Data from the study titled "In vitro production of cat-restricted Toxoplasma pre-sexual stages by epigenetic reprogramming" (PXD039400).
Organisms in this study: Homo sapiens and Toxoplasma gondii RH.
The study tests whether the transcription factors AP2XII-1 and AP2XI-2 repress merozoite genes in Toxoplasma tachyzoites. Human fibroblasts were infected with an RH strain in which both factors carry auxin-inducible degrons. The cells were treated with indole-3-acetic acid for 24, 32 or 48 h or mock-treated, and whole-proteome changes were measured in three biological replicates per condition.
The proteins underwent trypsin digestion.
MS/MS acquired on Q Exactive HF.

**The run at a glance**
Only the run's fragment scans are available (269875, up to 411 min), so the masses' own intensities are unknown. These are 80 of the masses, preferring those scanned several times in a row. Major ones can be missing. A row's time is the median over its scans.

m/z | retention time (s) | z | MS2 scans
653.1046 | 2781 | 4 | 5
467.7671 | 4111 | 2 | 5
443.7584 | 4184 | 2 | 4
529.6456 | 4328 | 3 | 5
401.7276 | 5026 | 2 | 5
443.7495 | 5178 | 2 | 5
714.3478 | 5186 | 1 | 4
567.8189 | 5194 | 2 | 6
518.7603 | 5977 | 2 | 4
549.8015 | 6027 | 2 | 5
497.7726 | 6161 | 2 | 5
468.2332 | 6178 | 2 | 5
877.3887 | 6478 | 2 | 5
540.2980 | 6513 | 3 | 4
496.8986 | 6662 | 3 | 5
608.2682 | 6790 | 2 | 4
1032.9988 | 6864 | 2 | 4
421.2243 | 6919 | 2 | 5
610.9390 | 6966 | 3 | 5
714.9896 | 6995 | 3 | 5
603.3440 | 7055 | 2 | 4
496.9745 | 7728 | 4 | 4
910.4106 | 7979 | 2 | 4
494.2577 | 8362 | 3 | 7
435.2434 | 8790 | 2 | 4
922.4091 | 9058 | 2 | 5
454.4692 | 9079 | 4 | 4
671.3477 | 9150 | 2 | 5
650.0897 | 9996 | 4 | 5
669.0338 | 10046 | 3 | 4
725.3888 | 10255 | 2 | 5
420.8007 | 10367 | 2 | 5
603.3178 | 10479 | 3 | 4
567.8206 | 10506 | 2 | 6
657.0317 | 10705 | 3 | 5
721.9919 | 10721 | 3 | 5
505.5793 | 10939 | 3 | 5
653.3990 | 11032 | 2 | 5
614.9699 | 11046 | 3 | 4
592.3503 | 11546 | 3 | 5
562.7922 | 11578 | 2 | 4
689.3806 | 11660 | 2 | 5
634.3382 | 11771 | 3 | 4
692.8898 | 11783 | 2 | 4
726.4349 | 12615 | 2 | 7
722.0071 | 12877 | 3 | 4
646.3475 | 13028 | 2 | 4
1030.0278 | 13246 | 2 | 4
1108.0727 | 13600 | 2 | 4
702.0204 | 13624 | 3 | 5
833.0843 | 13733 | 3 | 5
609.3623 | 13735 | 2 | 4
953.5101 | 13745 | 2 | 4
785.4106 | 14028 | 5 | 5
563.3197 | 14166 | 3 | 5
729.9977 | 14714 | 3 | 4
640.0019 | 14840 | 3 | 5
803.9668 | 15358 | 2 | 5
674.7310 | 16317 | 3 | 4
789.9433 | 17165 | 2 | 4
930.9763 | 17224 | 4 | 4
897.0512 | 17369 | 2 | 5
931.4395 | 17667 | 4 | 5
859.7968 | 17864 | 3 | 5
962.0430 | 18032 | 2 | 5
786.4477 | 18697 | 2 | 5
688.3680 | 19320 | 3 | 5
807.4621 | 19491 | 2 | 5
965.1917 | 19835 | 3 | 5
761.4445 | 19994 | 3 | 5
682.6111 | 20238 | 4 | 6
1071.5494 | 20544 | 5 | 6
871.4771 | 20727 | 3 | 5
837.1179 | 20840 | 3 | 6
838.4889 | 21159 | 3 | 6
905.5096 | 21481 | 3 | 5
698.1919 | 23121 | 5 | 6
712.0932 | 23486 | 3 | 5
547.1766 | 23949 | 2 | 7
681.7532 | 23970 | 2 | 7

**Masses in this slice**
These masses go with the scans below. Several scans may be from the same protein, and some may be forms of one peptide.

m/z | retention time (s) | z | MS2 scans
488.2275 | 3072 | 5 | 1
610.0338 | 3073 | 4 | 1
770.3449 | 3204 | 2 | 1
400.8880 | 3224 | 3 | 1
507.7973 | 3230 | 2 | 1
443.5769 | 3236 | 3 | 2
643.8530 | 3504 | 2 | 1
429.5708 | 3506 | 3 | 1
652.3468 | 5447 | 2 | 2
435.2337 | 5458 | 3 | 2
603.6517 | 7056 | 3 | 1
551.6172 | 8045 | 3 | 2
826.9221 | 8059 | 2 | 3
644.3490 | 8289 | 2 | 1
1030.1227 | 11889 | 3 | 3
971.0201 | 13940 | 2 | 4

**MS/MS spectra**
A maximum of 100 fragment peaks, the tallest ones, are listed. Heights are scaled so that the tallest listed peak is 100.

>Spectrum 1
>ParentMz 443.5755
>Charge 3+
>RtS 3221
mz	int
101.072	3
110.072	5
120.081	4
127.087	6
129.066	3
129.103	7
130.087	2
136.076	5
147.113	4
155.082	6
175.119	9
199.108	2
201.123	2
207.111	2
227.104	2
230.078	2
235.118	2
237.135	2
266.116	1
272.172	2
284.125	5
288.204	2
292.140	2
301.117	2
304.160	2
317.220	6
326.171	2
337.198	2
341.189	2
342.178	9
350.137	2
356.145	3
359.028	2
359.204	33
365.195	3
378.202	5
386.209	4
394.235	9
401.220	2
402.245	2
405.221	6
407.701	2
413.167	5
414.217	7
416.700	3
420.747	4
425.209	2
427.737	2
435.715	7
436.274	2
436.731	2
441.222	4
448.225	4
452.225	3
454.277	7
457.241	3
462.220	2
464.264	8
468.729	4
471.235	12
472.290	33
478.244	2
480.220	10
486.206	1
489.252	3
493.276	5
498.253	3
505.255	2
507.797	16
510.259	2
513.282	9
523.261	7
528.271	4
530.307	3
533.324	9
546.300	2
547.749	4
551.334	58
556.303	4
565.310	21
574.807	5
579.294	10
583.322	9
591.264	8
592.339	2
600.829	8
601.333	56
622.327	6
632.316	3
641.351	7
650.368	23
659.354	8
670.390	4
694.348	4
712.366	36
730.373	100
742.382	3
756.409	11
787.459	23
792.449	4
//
Rank 1: GAADGGLHVPHGIK
Confidence in the match: 99%
Protein: Ribosomal protein L5, putative (BN1205_011140, B9PV52, Toxoplasma gondii)
Labelled peaks: 147.113 = y1, 317.220 = y3, 454.277 = y4, 551.334 = y5, 787.459 = y7, 394.235 = y7^2+, 507.797 = y10^2+, 565.310 = y11^2+, 600.829 = y12^2+, 129.066 = b2, 129.103 = y1-18, 130.087 = y1-17, 556.303 = y11-18^2+, 101.072 = a2, 230.078 = internal DGG, 292.140 = internal PHG, 301.117 = internal ADGG, 365.195 = internal GGLH, 110.072 = H immonium

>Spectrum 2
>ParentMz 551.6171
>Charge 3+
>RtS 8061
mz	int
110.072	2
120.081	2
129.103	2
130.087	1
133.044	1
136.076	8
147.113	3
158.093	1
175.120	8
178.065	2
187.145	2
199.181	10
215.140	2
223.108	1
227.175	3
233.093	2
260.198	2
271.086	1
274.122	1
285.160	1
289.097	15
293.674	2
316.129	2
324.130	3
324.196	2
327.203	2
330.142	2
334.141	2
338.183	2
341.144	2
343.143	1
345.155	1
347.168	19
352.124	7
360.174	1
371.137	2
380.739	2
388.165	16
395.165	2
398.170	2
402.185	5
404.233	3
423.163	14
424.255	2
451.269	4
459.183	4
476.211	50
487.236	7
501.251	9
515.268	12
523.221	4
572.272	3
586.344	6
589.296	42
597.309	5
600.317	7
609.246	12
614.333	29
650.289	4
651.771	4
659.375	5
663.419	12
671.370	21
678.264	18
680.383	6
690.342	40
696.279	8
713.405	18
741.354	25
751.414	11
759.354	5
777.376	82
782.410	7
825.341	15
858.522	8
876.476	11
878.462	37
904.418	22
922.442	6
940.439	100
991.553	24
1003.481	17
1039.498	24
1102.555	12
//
Rank 1: IIC[Carbamidomethyl]QVVYSTIEGDR
Confidence in the match: 99%
Protein: Ribosomal protein L5, putative (BN1205_011140, B9PV52, Toxoplasma gondii)
Labelled peaks: 175.120 = y1, 347.168 = y3, 476.211 = y4, 589.296 = y5, 690.342 = y6, 777.376 = y7, 940.439 = y8, 1039.498 = y9, 227.175 = b2, 515.268 = b4, 614.333 = b5, 713.405 = b6, 876.476 = b7, 158.093 = y1-17, 330.142 = y3-17, 459.183 = y4-17, 572.272 = y5-17, 759.354 = y7-18, 597.309 = b5-17, 199.181 = a2, 187.145 = internal TI-28, 215.140 = internal TI, 274.122 = internal IC[Carbamidomethyl], 289.097 = internal C[Carbamidomethyl]Q, 327.203 = internal QVV, 388.165 = internal C[Carbamidomethyl]QV, 402.185 = internal IC[Carbamidomethyl]Q, 487.236 = internal C[Carbamidomethyl]QVV, 501.251 = internal IC[Carbamidomethyl]QV, 133.044 = C(cam) immonium, 136.076 = Y immonium

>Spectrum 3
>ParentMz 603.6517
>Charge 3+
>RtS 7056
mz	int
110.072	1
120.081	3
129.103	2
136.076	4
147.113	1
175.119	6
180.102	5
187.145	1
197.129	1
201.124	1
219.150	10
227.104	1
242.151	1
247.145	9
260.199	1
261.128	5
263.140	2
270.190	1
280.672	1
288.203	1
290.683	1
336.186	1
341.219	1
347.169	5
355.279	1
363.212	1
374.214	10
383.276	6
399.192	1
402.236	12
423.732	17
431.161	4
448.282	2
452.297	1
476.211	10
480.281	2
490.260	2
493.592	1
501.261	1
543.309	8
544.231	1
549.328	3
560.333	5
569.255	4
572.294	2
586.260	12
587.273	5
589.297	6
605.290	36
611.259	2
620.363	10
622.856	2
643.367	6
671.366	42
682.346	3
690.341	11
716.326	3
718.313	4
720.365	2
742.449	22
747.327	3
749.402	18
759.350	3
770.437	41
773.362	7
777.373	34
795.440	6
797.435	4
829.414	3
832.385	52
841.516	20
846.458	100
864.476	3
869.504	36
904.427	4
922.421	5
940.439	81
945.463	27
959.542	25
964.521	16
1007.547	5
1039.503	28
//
Compared with scan 2, this peptide measures about 156.10 Da heavier. Shared peaks include that scan's y1, y3, y4, y5, y6, y7, y8 and y9. Shifted by that mass: scan 2's b2 to 383.276 (b3 here), b4 to 671.366 (b5 here), b5 to 770.437 (b6 here), b6 to 869.504 (b7 here).
Rank 1: RIIC[Carbamidomethyl]QVVYSTIEGDR
Confidence in the match: 99%
Protein: Ribosomal protein L5, putative (BN1205_011140, B9PV52, Toxoplasma gondii)
Labelled peaks: 175.119 = y1, 347.169 = y3, 476.211 = y4, 589.297 = y5, 690.341 = y6, 777.373 = y7, 940.439 = y8, 1039.503 = y9, 270.190 = b2, 383.276 = b3, 543.309 = b4, 671.366 = b5, 336.186 = b5^2+, 770.437 = b6, 869.504 = b7, 922.421 = y8-18, 355.279 = a3, 643.367 = a5, 136.076 = Y immonium
Probably mixed in: FVLPEATTSLK [z=2] - 147.113 = y1, 247.145 = b2, 260.199 = y2, 549.328 = y5, 620.363 = y6, 749.402 = y7, 846.458 = y8, 959.542 = y9

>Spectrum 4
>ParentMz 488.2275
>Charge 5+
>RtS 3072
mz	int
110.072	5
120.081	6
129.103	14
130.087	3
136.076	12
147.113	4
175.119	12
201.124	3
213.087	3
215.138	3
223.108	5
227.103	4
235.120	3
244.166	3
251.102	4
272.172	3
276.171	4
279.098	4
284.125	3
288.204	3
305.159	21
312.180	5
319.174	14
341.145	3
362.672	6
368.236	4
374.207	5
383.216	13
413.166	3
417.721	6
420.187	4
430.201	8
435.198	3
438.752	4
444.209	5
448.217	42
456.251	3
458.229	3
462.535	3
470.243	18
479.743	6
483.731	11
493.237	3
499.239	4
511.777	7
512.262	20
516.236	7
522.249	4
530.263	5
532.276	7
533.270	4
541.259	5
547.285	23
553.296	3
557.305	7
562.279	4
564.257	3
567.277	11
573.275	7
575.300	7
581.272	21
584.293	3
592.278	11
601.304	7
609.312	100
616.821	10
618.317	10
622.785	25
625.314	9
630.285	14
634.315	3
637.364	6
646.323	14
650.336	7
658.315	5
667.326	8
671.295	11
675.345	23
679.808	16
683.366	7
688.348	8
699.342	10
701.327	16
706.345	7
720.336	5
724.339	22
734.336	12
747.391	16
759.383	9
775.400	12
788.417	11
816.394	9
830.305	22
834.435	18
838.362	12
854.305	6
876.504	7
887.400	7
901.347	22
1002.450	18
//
Rank 1: KFPGYSKPEGEGEGSYDPEAHR
Confidence in the match: 90%
Protein: Ribosomal protein L5, putative (BN1205_011140, B9PV52, Toxoplasma gondii)
Labelled peaks: 175.119 = y1, 312.180 = y2, 383.216 = y3, 512.262 = y4, 609.312 = y5, 305.159 = y5^2+, 724.339 = y6, 362.672 = y6^2+, 887.400 = y7, 444.209 = y7^2+, 516.236 = y9^2+, 276.171 = b2, 592.278 = y5-17, 435.198 = y7-18^2+, 575.300 = b5-18, 284.125 = internal PEG, 413.166 = internal PEGE, 533.270 = internal PGYSK, 110.072 = H immonium, 120.081 = F immonium, 136.076 = Y immonium

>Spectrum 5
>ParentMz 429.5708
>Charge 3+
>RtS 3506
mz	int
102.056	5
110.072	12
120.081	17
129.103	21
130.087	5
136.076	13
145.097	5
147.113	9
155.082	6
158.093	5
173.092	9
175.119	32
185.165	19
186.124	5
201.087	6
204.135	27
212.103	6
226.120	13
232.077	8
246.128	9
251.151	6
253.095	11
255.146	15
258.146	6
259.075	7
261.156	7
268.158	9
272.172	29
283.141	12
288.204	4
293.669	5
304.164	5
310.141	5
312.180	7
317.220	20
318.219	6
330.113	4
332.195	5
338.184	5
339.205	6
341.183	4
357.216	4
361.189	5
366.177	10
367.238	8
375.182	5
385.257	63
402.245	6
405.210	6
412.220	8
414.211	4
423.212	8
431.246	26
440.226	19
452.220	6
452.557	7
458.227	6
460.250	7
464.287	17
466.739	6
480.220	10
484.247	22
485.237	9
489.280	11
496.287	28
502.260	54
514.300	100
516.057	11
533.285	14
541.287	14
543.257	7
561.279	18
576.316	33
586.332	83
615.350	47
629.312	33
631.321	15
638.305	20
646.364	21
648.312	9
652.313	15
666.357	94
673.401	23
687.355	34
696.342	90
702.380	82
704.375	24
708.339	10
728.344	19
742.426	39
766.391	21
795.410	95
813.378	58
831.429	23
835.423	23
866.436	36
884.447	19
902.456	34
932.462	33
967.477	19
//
Rank 1: VLATAESTELPR
Confidence in the match: 99%
Protein: Ribosomal protein L5, putative (BN1205_011140, B9PV52, Toxoplasma gondii)
Labelled peaks: 175.119 = y1, 272.172 = y2, 385.257 = y3, 514.300 = y4, 615.350 = y5, 702.380 = y6, 831.429 = y7, 502.260 = y9^2+, 902.456 = b9, 158.093 = y1-17, 255.146 = y2-17, 496.287 = y4-18, 367.238 = b4-18, 884.447 = b9-18, 185.165 = a2, 357.216 = internal LATA, 102.056 = E immonium

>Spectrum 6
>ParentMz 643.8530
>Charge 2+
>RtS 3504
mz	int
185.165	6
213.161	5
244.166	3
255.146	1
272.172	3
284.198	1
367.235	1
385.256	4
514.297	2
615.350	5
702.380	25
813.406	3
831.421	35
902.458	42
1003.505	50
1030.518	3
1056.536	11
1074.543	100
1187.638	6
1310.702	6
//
The same neutral mass as scan 5, at another charge and at about the same time. The peaks in common include scan 5's b9, y2, y3, y4, y5, y6 and y7.
Rank 1: VLATAESTELPR
Confidence in the match: 99%
Protein: Ribosomal protein L5, putative (BN1205_011140, B9PV52, Toxoplasma gondii)
Labelled peaks: 272.172 = y2, 385.256 = y3, 514.297 = y4, 615.350 = y5, 702.380 = y6, 831.421 = y7, 1003.505 = y9, 1074.543 = y10, 1187.638 = y11, 213.161 = b2, 284.198 = b3, 902.458 = b9, 255.146 = y2-17, 813.406 = y7-18, 1056.536 = y10-18, 367.235 = b4-18, 185.165 = a2

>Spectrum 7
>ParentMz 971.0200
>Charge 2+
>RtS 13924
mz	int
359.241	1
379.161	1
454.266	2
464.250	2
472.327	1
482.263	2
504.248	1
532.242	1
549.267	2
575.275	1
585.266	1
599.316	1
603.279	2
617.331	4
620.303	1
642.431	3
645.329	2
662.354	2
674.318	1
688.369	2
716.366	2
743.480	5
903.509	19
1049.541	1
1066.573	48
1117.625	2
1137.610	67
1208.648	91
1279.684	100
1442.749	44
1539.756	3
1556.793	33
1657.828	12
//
Rank 1: IGLTNYAAAYC[Carbamidomethyl]TGLLLAR
Confidence in the match: 99%
Protein: Ribosomal protein L5, putative (BN1205_011140, B9PV52, Toxoplasma gondii)
Labelled peaks: 359.241 = y3, 472.327 = y4, 642.431 = y6, 743.480 = y7, 903.509 = y8, 1066.573 = y9, 1137.610 = y10, 1208.648 = y11, 1279.684 = y12, 1442.749 = y13, 1556.793 = y14, 1657.828 = y15, 662.354 = b6, 1049.541 = y9-17, 1539.756 = y14-17, 482.263 = b5-17, 645.329 = b6-17, 716.366 = b7-17, 379.161 = internal TNY

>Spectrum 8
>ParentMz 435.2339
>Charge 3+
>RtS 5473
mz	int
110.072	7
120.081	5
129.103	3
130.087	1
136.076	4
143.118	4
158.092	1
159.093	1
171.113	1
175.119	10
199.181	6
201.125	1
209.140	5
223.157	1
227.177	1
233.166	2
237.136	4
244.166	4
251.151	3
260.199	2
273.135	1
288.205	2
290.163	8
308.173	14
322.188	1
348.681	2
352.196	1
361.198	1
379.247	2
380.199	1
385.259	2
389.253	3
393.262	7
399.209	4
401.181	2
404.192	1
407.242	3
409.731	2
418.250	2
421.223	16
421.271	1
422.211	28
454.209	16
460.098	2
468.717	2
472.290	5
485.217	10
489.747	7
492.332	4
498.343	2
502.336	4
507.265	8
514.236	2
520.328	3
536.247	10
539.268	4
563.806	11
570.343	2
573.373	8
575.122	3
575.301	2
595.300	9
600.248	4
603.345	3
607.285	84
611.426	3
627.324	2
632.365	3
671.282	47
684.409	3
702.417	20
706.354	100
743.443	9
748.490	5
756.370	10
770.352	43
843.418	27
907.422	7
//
Rank 1: ILGLHVADYM[Oxidation]R
Confidence in the match: 99%
Protein: Ribosomal protein L5, putative (BN1205_011140, B9PV52, Toxoplasma gondii)
Labelled peaks: 175.119 = y1, 485.217 = y3, 600.248 = y4, 671.282 = y5, 770.352 = y6, 907.422 = y7, 454.209 = y7^2+, 539.268 = y9^2+, 227.177 = b2, 158.092 = y1-17, 421.223 = y3-64, 536.247 = y4-64, 607.285 = y5-64, 706.354 = y6-64, 843.418 = y7-64, 422.211 = y7-64^2+, 507.265 = y9-64^2+, 199.181 = a2, 308.173 = internal GLH, 407.242 = internal GLHV, 110.072 = H immonium, 136.076 = Y immonium

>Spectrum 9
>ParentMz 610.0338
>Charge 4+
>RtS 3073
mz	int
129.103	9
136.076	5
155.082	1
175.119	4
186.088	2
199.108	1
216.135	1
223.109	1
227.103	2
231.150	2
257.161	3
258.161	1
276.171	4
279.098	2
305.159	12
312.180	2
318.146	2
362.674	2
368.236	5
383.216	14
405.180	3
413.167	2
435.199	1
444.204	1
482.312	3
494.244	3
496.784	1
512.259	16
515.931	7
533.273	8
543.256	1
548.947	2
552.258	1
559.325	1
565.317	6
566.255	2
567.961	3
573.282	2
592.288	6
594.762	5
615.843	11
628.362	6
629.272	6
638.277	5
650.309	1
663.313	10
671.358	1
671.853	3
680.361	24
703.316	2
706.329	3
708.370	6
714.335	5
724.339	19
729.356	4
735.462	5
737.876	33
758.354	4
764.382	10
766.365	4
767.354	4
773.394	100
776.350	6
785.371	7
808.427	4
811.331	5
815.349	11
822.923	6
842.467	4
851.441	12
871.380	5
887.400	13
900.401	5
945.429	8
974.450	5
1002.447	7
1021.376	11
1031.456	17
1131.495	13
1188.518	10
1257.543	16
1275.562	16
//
Same neutral mass as scan 4, at another charge and at about the same time. Recurring here: that scan's y2, y3, y4, y5^2+, y6, y6^2+, y7 and y7^2+.
Rank 1: KFPGYSKPEGEGEGSYDPEAHR
Confidence in the match: 99%
Protein: Ribosomal protein L5, putative (BN1205_011140, B9PV52, Toxoplasma gondii)
Labelled peaks: 175.119 = y1, 312.180 = y2, 383.216 = y3, 512.259 = y4, 305.159 = y5^2+, 724.339 = y6, 362.674 = y6^2+, 887.400 = y7, 444.204 = y7^2+, 1031.456 = y9, 815.349 = y15^2+, 276.171 = b2, 494.244 = y4-18, 592.288 = y5-17, 706.329 = y6-18, 435.199 = y7-18^2+, 258.161 = b2-18, 663.313 = b6-17, 767.354 = b15-17^2+, 318.146 = internal PGY, 405.180 = internal PGYS, 413.167 = internal PEGE, 533.273 = internal PGYSK, 136.076 = Y immonium

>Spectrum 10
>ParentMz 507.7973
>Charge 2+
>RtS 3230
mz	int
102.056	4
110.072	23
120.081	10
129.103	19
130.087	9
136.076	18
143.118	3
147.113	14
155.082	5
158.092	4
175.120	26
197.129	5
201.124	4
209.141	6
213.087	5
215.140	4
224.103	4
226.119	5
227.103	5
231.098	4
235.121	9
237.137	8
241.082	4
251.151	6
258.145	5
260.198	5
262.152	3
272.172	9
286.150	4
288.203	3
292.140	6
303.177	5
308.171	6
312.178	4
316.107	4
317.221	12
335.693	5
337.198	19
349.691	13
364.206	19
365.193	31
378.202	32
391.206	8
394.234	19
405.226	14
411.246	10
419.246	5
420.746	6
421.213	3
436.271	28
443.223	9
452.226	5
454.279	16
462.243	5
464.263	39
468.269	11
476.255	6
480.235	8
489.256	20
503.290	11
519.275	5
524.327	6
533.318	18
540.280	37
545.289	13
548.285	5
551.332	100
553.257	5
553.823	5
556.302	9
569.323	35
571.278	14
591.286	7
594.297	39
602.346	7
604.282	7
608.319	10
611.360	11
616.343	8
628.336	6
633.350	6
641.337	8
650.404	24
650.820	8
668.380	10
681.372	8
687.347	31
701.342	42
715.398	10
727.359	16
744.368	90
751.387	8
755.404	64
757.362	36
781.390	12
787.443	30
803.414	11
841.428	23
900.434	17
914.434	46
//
Compared with scan 1, this peptide measures about 314.12 Da lighter. Recurring here: scan 1's y1, y3, y4, y5 and y7^2+.
Rank 1: GGLHVPHGIK
Confidence in the match: 99%
Protein: Ribosomal protein L5, putative (BN1205_011140, B9PV52, Toxoplasma gondii)
Labelled peaks: 147.113 = y1, 260.198 = y2, 317.221 = y3, 454.279 = y4, 551.332 = y5, 650.404 = y6, 394.234 = y7^2+, 365.193 = b4, 464.263 = b5, 349.691 = b7^2+, 755.404 = b8, 378.202 = b8^2+, 129.103 = y1-18, 130.087 = y1-17, 436.271 = y4-18, 337.198 = a4, 292.140 = internal PHG, 308.171 = internal GLH, 405.226 = internal PHGI, 110.072 = H immonium

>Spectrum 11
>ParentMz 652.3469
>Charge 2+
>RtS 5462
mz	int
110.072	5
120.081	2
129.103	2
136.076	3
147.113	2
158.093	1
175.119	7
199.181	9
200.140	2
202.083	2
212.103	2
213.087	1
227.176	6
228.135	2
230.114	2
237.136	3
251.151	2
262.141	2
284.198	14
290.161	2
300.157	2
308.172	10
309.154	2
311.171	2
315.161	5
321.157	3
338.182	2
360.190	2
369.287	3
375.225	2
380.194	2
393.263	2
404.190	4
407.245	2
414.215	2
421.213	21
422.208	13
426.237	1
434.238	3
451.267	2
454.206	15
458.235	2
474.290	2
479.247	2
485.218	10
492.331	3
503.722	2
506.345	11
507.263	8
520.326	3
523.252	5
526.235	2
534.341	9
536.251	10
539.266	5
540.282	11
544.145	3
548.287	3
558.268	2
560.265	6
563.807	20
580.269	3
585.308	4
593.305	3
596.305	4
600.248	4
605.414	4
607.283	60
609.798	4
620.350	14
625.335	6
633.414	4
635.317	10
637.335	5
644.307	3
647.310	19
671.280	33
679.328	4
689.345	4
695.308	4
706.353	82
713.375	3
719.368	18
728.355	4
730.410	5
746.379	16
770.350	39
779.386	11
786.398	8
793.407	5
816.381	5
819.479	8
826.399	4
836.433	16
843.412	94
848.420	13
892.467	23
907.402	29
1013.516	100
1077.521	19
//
The same neutral mass as scan 8, at another charge and at about the same time. Shared peaks include that scan's y1, y3, y4, y5, y6, y7, y7^2+ and y9^2+.
Rank 1: ILGLHVADYM[Oxidation]R
Confidence in the match: 98%
Protein: Ribosomal protein L5, putative (BN1205_011140, B9PV52, Toxoplasma gondii)
Labelled peaks: 175.119 = y1, 485.218 = y3, 600.248 = y4, 671.280 = y5, 770.350 = y6, 907.402 = y7, 454.206 = y7^2+, 1077.521 = y9, 539.266 = y9^2+, 227.176 = b2, 284.198 = b3, 534.341 = b5, 633.414 = b6, 819.479 = b8, 158.093 = y1-17, 536.251 = y4-64, 607.283 = y5-64, 706.353 = y6-64, 843.412 = y7-64, 422.208 = y7-64^2+, 1013.516 = y9-64, 507.263 = y9-64^2+, 199.181 = a2, 506.345 = a5, 605.414 = a6, 620.350 = p-64^2+, 308.172 = internal GLH, 110.072 = H immonium, 136.076 = Y immonium

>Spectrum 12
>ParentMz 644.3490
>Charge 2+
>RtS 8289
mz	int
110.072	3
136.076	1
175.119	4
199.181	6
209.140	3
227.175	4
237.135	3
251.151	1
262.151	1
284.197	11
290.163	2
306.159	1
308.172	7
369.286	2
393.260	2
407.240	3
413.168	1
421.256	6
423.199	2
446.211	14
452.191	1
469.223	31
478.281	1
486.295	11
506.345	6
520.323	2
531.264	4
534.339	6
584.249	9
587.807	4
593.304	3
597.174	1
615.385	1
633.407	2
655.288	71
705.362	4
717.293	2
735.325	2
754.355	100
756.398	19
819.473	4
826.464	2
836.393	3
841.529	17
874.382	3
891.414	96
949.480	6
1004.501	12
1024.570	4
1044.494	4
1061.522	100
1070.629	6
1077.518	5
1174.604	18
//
Relative to scan 11, this peptide measures about 16.00 Da lighter. Shared peaks include that scan's b2, b3, b5, b6, b8 and y1. Shifted by that mass: that scan's y3 to 469.223, y4 to 584.249, y5 to 655.288, y6 to 754.355, y7 to 891.414.
Rank 1: ILGLHVADYMR
Confidence in the match: 99%
Protein: Ribosomal protein L5, putative (BN1205_011140, B9PV52, Toxoplasma gondii)
Labelled peaks: 175.119 = y1, 306.159 = y2, 469.223 = y3, 584.249 = y4, 655.288 = y5, 754.355 = y6, 891.414 = y7, 446.211 = y7^2+, 1004.501 = y8, 1061.522 = y9, 531.264 = y9^2+, 1174.604 = y10, 587.807 = y10^2+, 227.175 = b2, 284.197 = b3, 534.339 = b5, 633.407 = b6, 819.473 = b8, 874.382 = y7-17, 1044.494 = y9-17, 199.181 = a2, 506.345 = a5, 209.140 = internal HV-28, 237.135 = internal HV, 251.151 = internal LH, 308.172 = internal GLH, 407.240 = internal GLHV, 421.256 = internal LGLH, 423.199 = internal HVAD, 110.072 = H immonium, 136.076 = Y immonium

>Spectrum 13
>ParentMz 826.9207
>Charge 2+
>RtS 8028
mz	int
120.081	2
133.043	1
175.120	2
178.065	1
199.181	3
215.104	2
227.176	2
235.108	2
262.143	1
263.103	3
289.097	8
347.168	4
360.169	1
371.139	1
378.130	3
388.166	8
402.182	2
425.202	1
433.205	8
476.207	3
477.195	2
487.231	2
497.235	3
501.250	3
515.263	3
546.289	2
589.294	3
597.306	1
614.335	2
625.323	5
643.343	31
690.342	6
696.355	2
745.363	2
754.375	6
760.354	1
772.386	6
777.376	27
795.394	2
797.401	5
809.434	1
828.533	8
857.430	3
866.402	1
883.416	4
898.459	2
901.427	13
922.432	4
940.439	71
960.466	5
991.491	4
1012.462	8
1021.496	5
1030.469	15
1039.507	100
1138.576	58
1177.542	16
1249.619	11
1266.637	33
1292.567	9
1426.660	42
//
Same neutral mass as scan 2, at another charge. The peaks in common include scan 2's y1, y3, y4, y5, y6, y7, y8 and y9.
Rank 1: IIC[Carbamidomethyl]QVVYSTIEGDR
Confidence in the match: 99%
Protein: Ribosomal protein L5, putative (BN1205_011140, B9PV52, Toxoplasma gondii)
Labelled peaks: 175.120 = y1, 347.168 = y3, 476.207 = y4, 589.294 = y5, 690.342 = y6, 777.376 = y7, 940.439 = y8, 1039.507 = y9, 1138.576 = y10, 1266.637 = y11, 1426.660 = y12, 227.176 = b2, 515.263 = b4, 614.335 = b5, 760.354 = y7-17, 922.432 = y8-18, 1021.496 = y9-18, 1249.619 = y11-17, 597.306 = b5-17, 199.181 = a2, 289.097 = internal C[Carbamidomethyl]Q, 388.166 = internal C[Carbamidomethyl]QV, 402.182 = internal IC[Carbamidomethyl]Q, 487.231 = internal C[Carbamidomethyl]QVV, 501.250 = internal IC[Carbamidomethyl]QV, 133.043 = C(cam) immonium
Probably mixed in: VDFDFEEEPLGNDK [z=2] - 215.104 = b2, 262.143 = y2, 433.205 = y4, 477.195 = b4, 546.289 = y5, 643.343 = y6, 772.386 = y7, 901.427 = y8, 1030.469 = y9, 1177.542 = y10, 1292.567 = y11

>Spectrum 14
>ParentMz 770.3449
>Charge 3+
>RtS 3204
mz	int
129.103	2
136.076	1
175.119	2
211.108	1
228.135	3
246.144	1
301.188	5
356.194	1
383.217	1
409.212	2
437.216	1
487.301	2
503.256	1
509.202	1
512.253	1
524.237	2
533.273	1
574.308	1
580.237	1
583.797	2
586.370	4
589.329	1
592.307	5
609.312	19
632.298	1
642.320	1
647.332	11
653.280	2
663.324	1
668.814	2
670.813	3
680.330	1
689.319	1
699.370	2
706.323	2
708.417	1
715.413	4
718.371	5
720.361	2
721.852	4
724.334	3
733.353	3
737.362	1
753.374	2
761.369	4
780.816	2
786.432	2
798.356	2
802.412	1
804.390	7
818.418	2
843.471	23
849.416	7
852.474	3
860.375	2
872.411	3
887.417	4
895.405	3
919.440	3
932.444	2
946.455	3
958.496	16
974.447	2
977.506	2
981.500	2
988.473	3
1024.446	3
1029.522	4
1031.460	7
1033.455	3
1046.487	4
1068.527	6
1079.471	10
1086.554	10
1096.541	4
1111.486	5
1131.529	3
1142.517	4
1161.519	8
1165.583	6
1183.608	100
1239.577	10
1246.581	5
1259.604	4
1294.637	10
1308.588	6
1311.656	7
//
Against scan 4, this peptide measures about 128.09 Da lighter. The peaks in common include scan 4's y1, y3, y4, y5, y6 and y7.
Rank 1: FPGYSKPEGEGEGSYDPEAHR
Confidence in the match: 90%
Protein: Ribosomal protein L5, putative (BN1205_011140, B9PV52, Toxoplasma gondii)
Labelled peaks: 175.119 = y1, 383.217 = y3, 512.253 = y4, 609.312 = y5, 724.334 = y6, 887.417 = y7, 974.447 = y8, 1031.460 = y9, 680.330 = b6, 706.323 = y6-18, 1024.446 = y19-17^2+, 663.324 = b6-17, 1131.529 = b11-18, 136.076 = Y immonium

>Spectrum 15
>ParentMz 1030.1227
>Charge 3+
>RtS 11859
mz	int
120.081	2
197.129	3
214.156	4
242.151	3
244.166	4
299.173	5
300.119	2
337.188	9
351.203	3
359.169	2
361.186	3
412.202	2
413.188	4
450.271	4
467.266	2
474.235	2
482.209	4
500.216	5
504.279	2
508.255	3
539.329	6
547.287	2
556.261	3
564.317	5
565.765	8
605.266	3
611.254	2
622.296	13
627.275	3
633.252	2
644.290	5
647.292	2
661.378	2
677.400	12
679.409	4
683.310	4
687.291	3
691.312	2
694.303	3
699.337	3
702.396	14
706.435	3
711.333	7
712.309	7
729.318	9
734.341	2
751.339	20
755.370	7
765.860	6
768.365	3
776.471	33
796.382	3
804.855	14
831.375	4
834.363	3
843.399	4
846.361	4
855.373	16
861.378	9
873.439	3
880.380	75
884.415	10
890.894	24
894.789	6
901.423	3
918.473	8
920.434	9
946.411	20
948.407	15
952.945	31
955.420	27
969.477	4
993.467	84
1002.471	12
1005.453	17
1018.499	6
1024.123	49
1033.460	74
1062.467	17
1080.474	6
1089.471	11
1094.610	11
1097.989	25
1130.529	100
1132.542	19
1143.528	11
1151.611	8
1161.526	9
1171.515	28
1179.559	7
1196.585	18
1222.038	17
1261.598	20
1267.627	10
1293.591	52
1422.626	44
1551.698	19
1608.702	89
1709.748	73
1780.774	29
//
Rank 1: QLGMSETFEGVEATGEEYHIEENFGER
Confidence in the match: 99%
Protein: Ribosomal protein L5, putative (BN1205_011140, B9PV52, Toxoplasma gondii)
Labelled peaks: 361.186 = y3, 508.255 = y4, 622.296 = y5, 751.339 = y6, 880.380 = y7, 993.467 = y8, 1130.529 = y9, 565.765 = y9^2+, 1293.591 = y10, 647.292 = y10^2+, 1422.626 = y11, 1551.698 = y12, 1608.702 = y13, 804.855 = y13^2+, 1709.748 = y14, 855.373 = y14^2+, 1780.774 = y15, 890.894 = y15^2+, 955.420 = y16^2+, 1033.460 = y18^2+, 1097.989 = y19^2+, 1171.515 = y20^2+, 1222.038 = y21^2+, 242.151 = b2, 299.173 = b3, 1080.474 = b10, 605.266 = y5-17, 846.361 = y14-18^2+, 946.411 = y16-18^2+, 1089.471 = y19-17^2+, 412.202 = b4-18, 413.188 = b4-17, 500.216 = b5-17, 729.318 = b7-18, 1005.453 = b9-18, 1062.467 = b10-18, 1161.526 = b11-18, 214.156 = a2, 1024.123 = p-18^3+, 120.081 = F immonium

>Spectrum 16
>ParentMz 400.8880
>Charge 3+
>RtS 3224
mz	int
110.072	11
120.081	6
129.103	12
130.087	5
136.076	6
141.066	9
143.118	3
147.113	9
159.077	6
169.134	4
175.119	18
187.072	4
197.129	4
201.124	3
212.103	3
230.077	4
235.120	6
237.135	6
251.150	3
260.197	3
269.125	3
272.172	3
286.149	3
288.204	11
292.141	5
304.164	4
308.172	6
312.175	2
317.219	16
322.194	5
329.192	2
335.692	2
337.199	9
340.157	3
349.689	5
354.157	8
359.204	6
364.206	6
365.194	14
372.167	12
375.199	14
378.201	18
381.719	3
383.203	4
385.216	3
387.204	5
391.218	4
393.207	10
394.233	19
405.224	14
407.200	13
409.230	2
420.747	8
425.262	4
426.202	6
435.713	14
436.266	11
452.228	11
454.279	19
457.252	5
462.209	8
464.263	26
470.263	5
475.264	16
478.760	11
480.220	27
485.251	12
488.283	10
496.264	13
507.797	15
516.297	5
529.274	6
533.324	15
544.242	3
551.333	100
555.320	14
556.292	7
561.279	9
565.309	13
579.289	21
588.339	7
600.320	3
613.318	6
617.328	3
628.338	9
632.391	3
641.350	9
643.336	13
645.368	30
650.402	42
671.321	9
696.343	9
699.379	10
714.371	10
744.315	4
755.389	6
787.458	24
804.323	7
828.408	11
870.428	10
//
Against scan 1, this peptide measures about 128.06 Da lighter. The peaks in common include scan 1's y1, y3, y4, y5, y7, y7^2+, y10^2+ and y11^2+.
Rank 1: ADGGLHVPHGIK
Confidence in the match: 99%
Protein: Ribosomal protein L5, putative (BN1205_011140, B9PV52, Toxoplasma gondii)
Labelled peaks: 147.113 = y1, 260.197 = y2, 317.219 = y3, 454.279 = y4, 551.333 = y5, 650.402 = y6, 787.458 = y7, 394.233 = y7^2+, 507.797 = y10^2+, 565.309 = y11^2+, 187.072 = b2, 129.103 = y1-18, 130.087 = y1-17, 436.266 = y4-18, 159.077 = a2, 230.077 = internal DGG, 292.141 = internal PHG, 308.172 = internal GLH, 365.194 = internal GGLH, 405.224 = internal PHGI, 110.072 = H immonium

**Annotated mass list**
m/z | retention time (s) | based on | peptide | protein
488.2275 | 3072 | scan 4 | KFPGYSKPEGEGEGSYDPEAHR | Ribosomal protein L5, putative (B9PV52)
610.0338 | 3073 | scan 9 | KFPGYSKPEGEGEGSYDPEAHR | Ribosomal protein L5, putative (B9PV52)
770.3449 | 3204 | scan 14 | FPGYSKPEGEGEGSYDPEAHR | Ribosomal protein L5, putative (B9PV52)
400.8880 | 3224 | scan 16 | ADGGLHVPHGIK | Ribosomal protein L5, putative (B9PV52)
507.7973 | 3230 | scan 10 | GGLHVPHGIK | Ribosomal protein L5, putative (B9PV52)
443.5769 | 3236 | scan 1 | GAADGGLHVPHGIK | Ribosomal protein L5, putative (B9PV52)
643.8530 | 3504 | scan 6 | VLATAESTELPR | Ribosomal protein L5, putative (B9PV52)
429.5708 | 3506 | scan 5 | VLATAESTELPR | Ribosomal protein L5, putative (B9PV52)
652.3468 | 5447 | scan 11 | ILGLHVADYM[Oxidation]R | Ribosomal protein L5, putative (B9PV52)
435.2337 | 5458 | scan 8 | ILGLHVADYM[Oxidation]R | Ribosomal protein L5, putative (B9PV52)
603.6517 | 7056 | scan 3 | RIIC[Carbamidomethyl]QVVYSTIEGDR | Ribosomal protein L5, putative (B9PV52)
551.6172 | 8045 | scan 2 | IIC[Carbamidomethyl]QVVYSTIEGDR | Ribosomal protein L5, putative (B9PV52)
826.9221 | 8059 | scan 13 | IIC[Carbamidomethyl]QVVYSTIEGDR | Ribosomal protein L5, putative (B9PV52)
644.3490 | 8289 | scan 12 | ILGLHVADYMR | Ribosomal protein L5, putative (B9PV52)
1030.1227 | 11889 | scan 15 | QLGMSETFEGVEATGEEYHIEENFGER | Ribosomal protein L5, putative (B9PV52)
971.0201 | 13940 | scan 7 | IGLTNYAAAYC[Carbamidomethyl]TGLLLAR | Ribosomal protein L5, putative (B9PV52)

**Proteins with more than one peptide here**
- Scans 1, 2, 3, 4, 5, 6, 7, 8, 9, 10, 11, 12, 13, 14, 15 and 16: 11 peptides of Ribosomal protein L5, putative (BN1205_011140, B9PV52, Toxoplasma gondii). These scans cover residues 59-85, 90-107, 112-138, 164-199 and 202-212 of its 310 residues.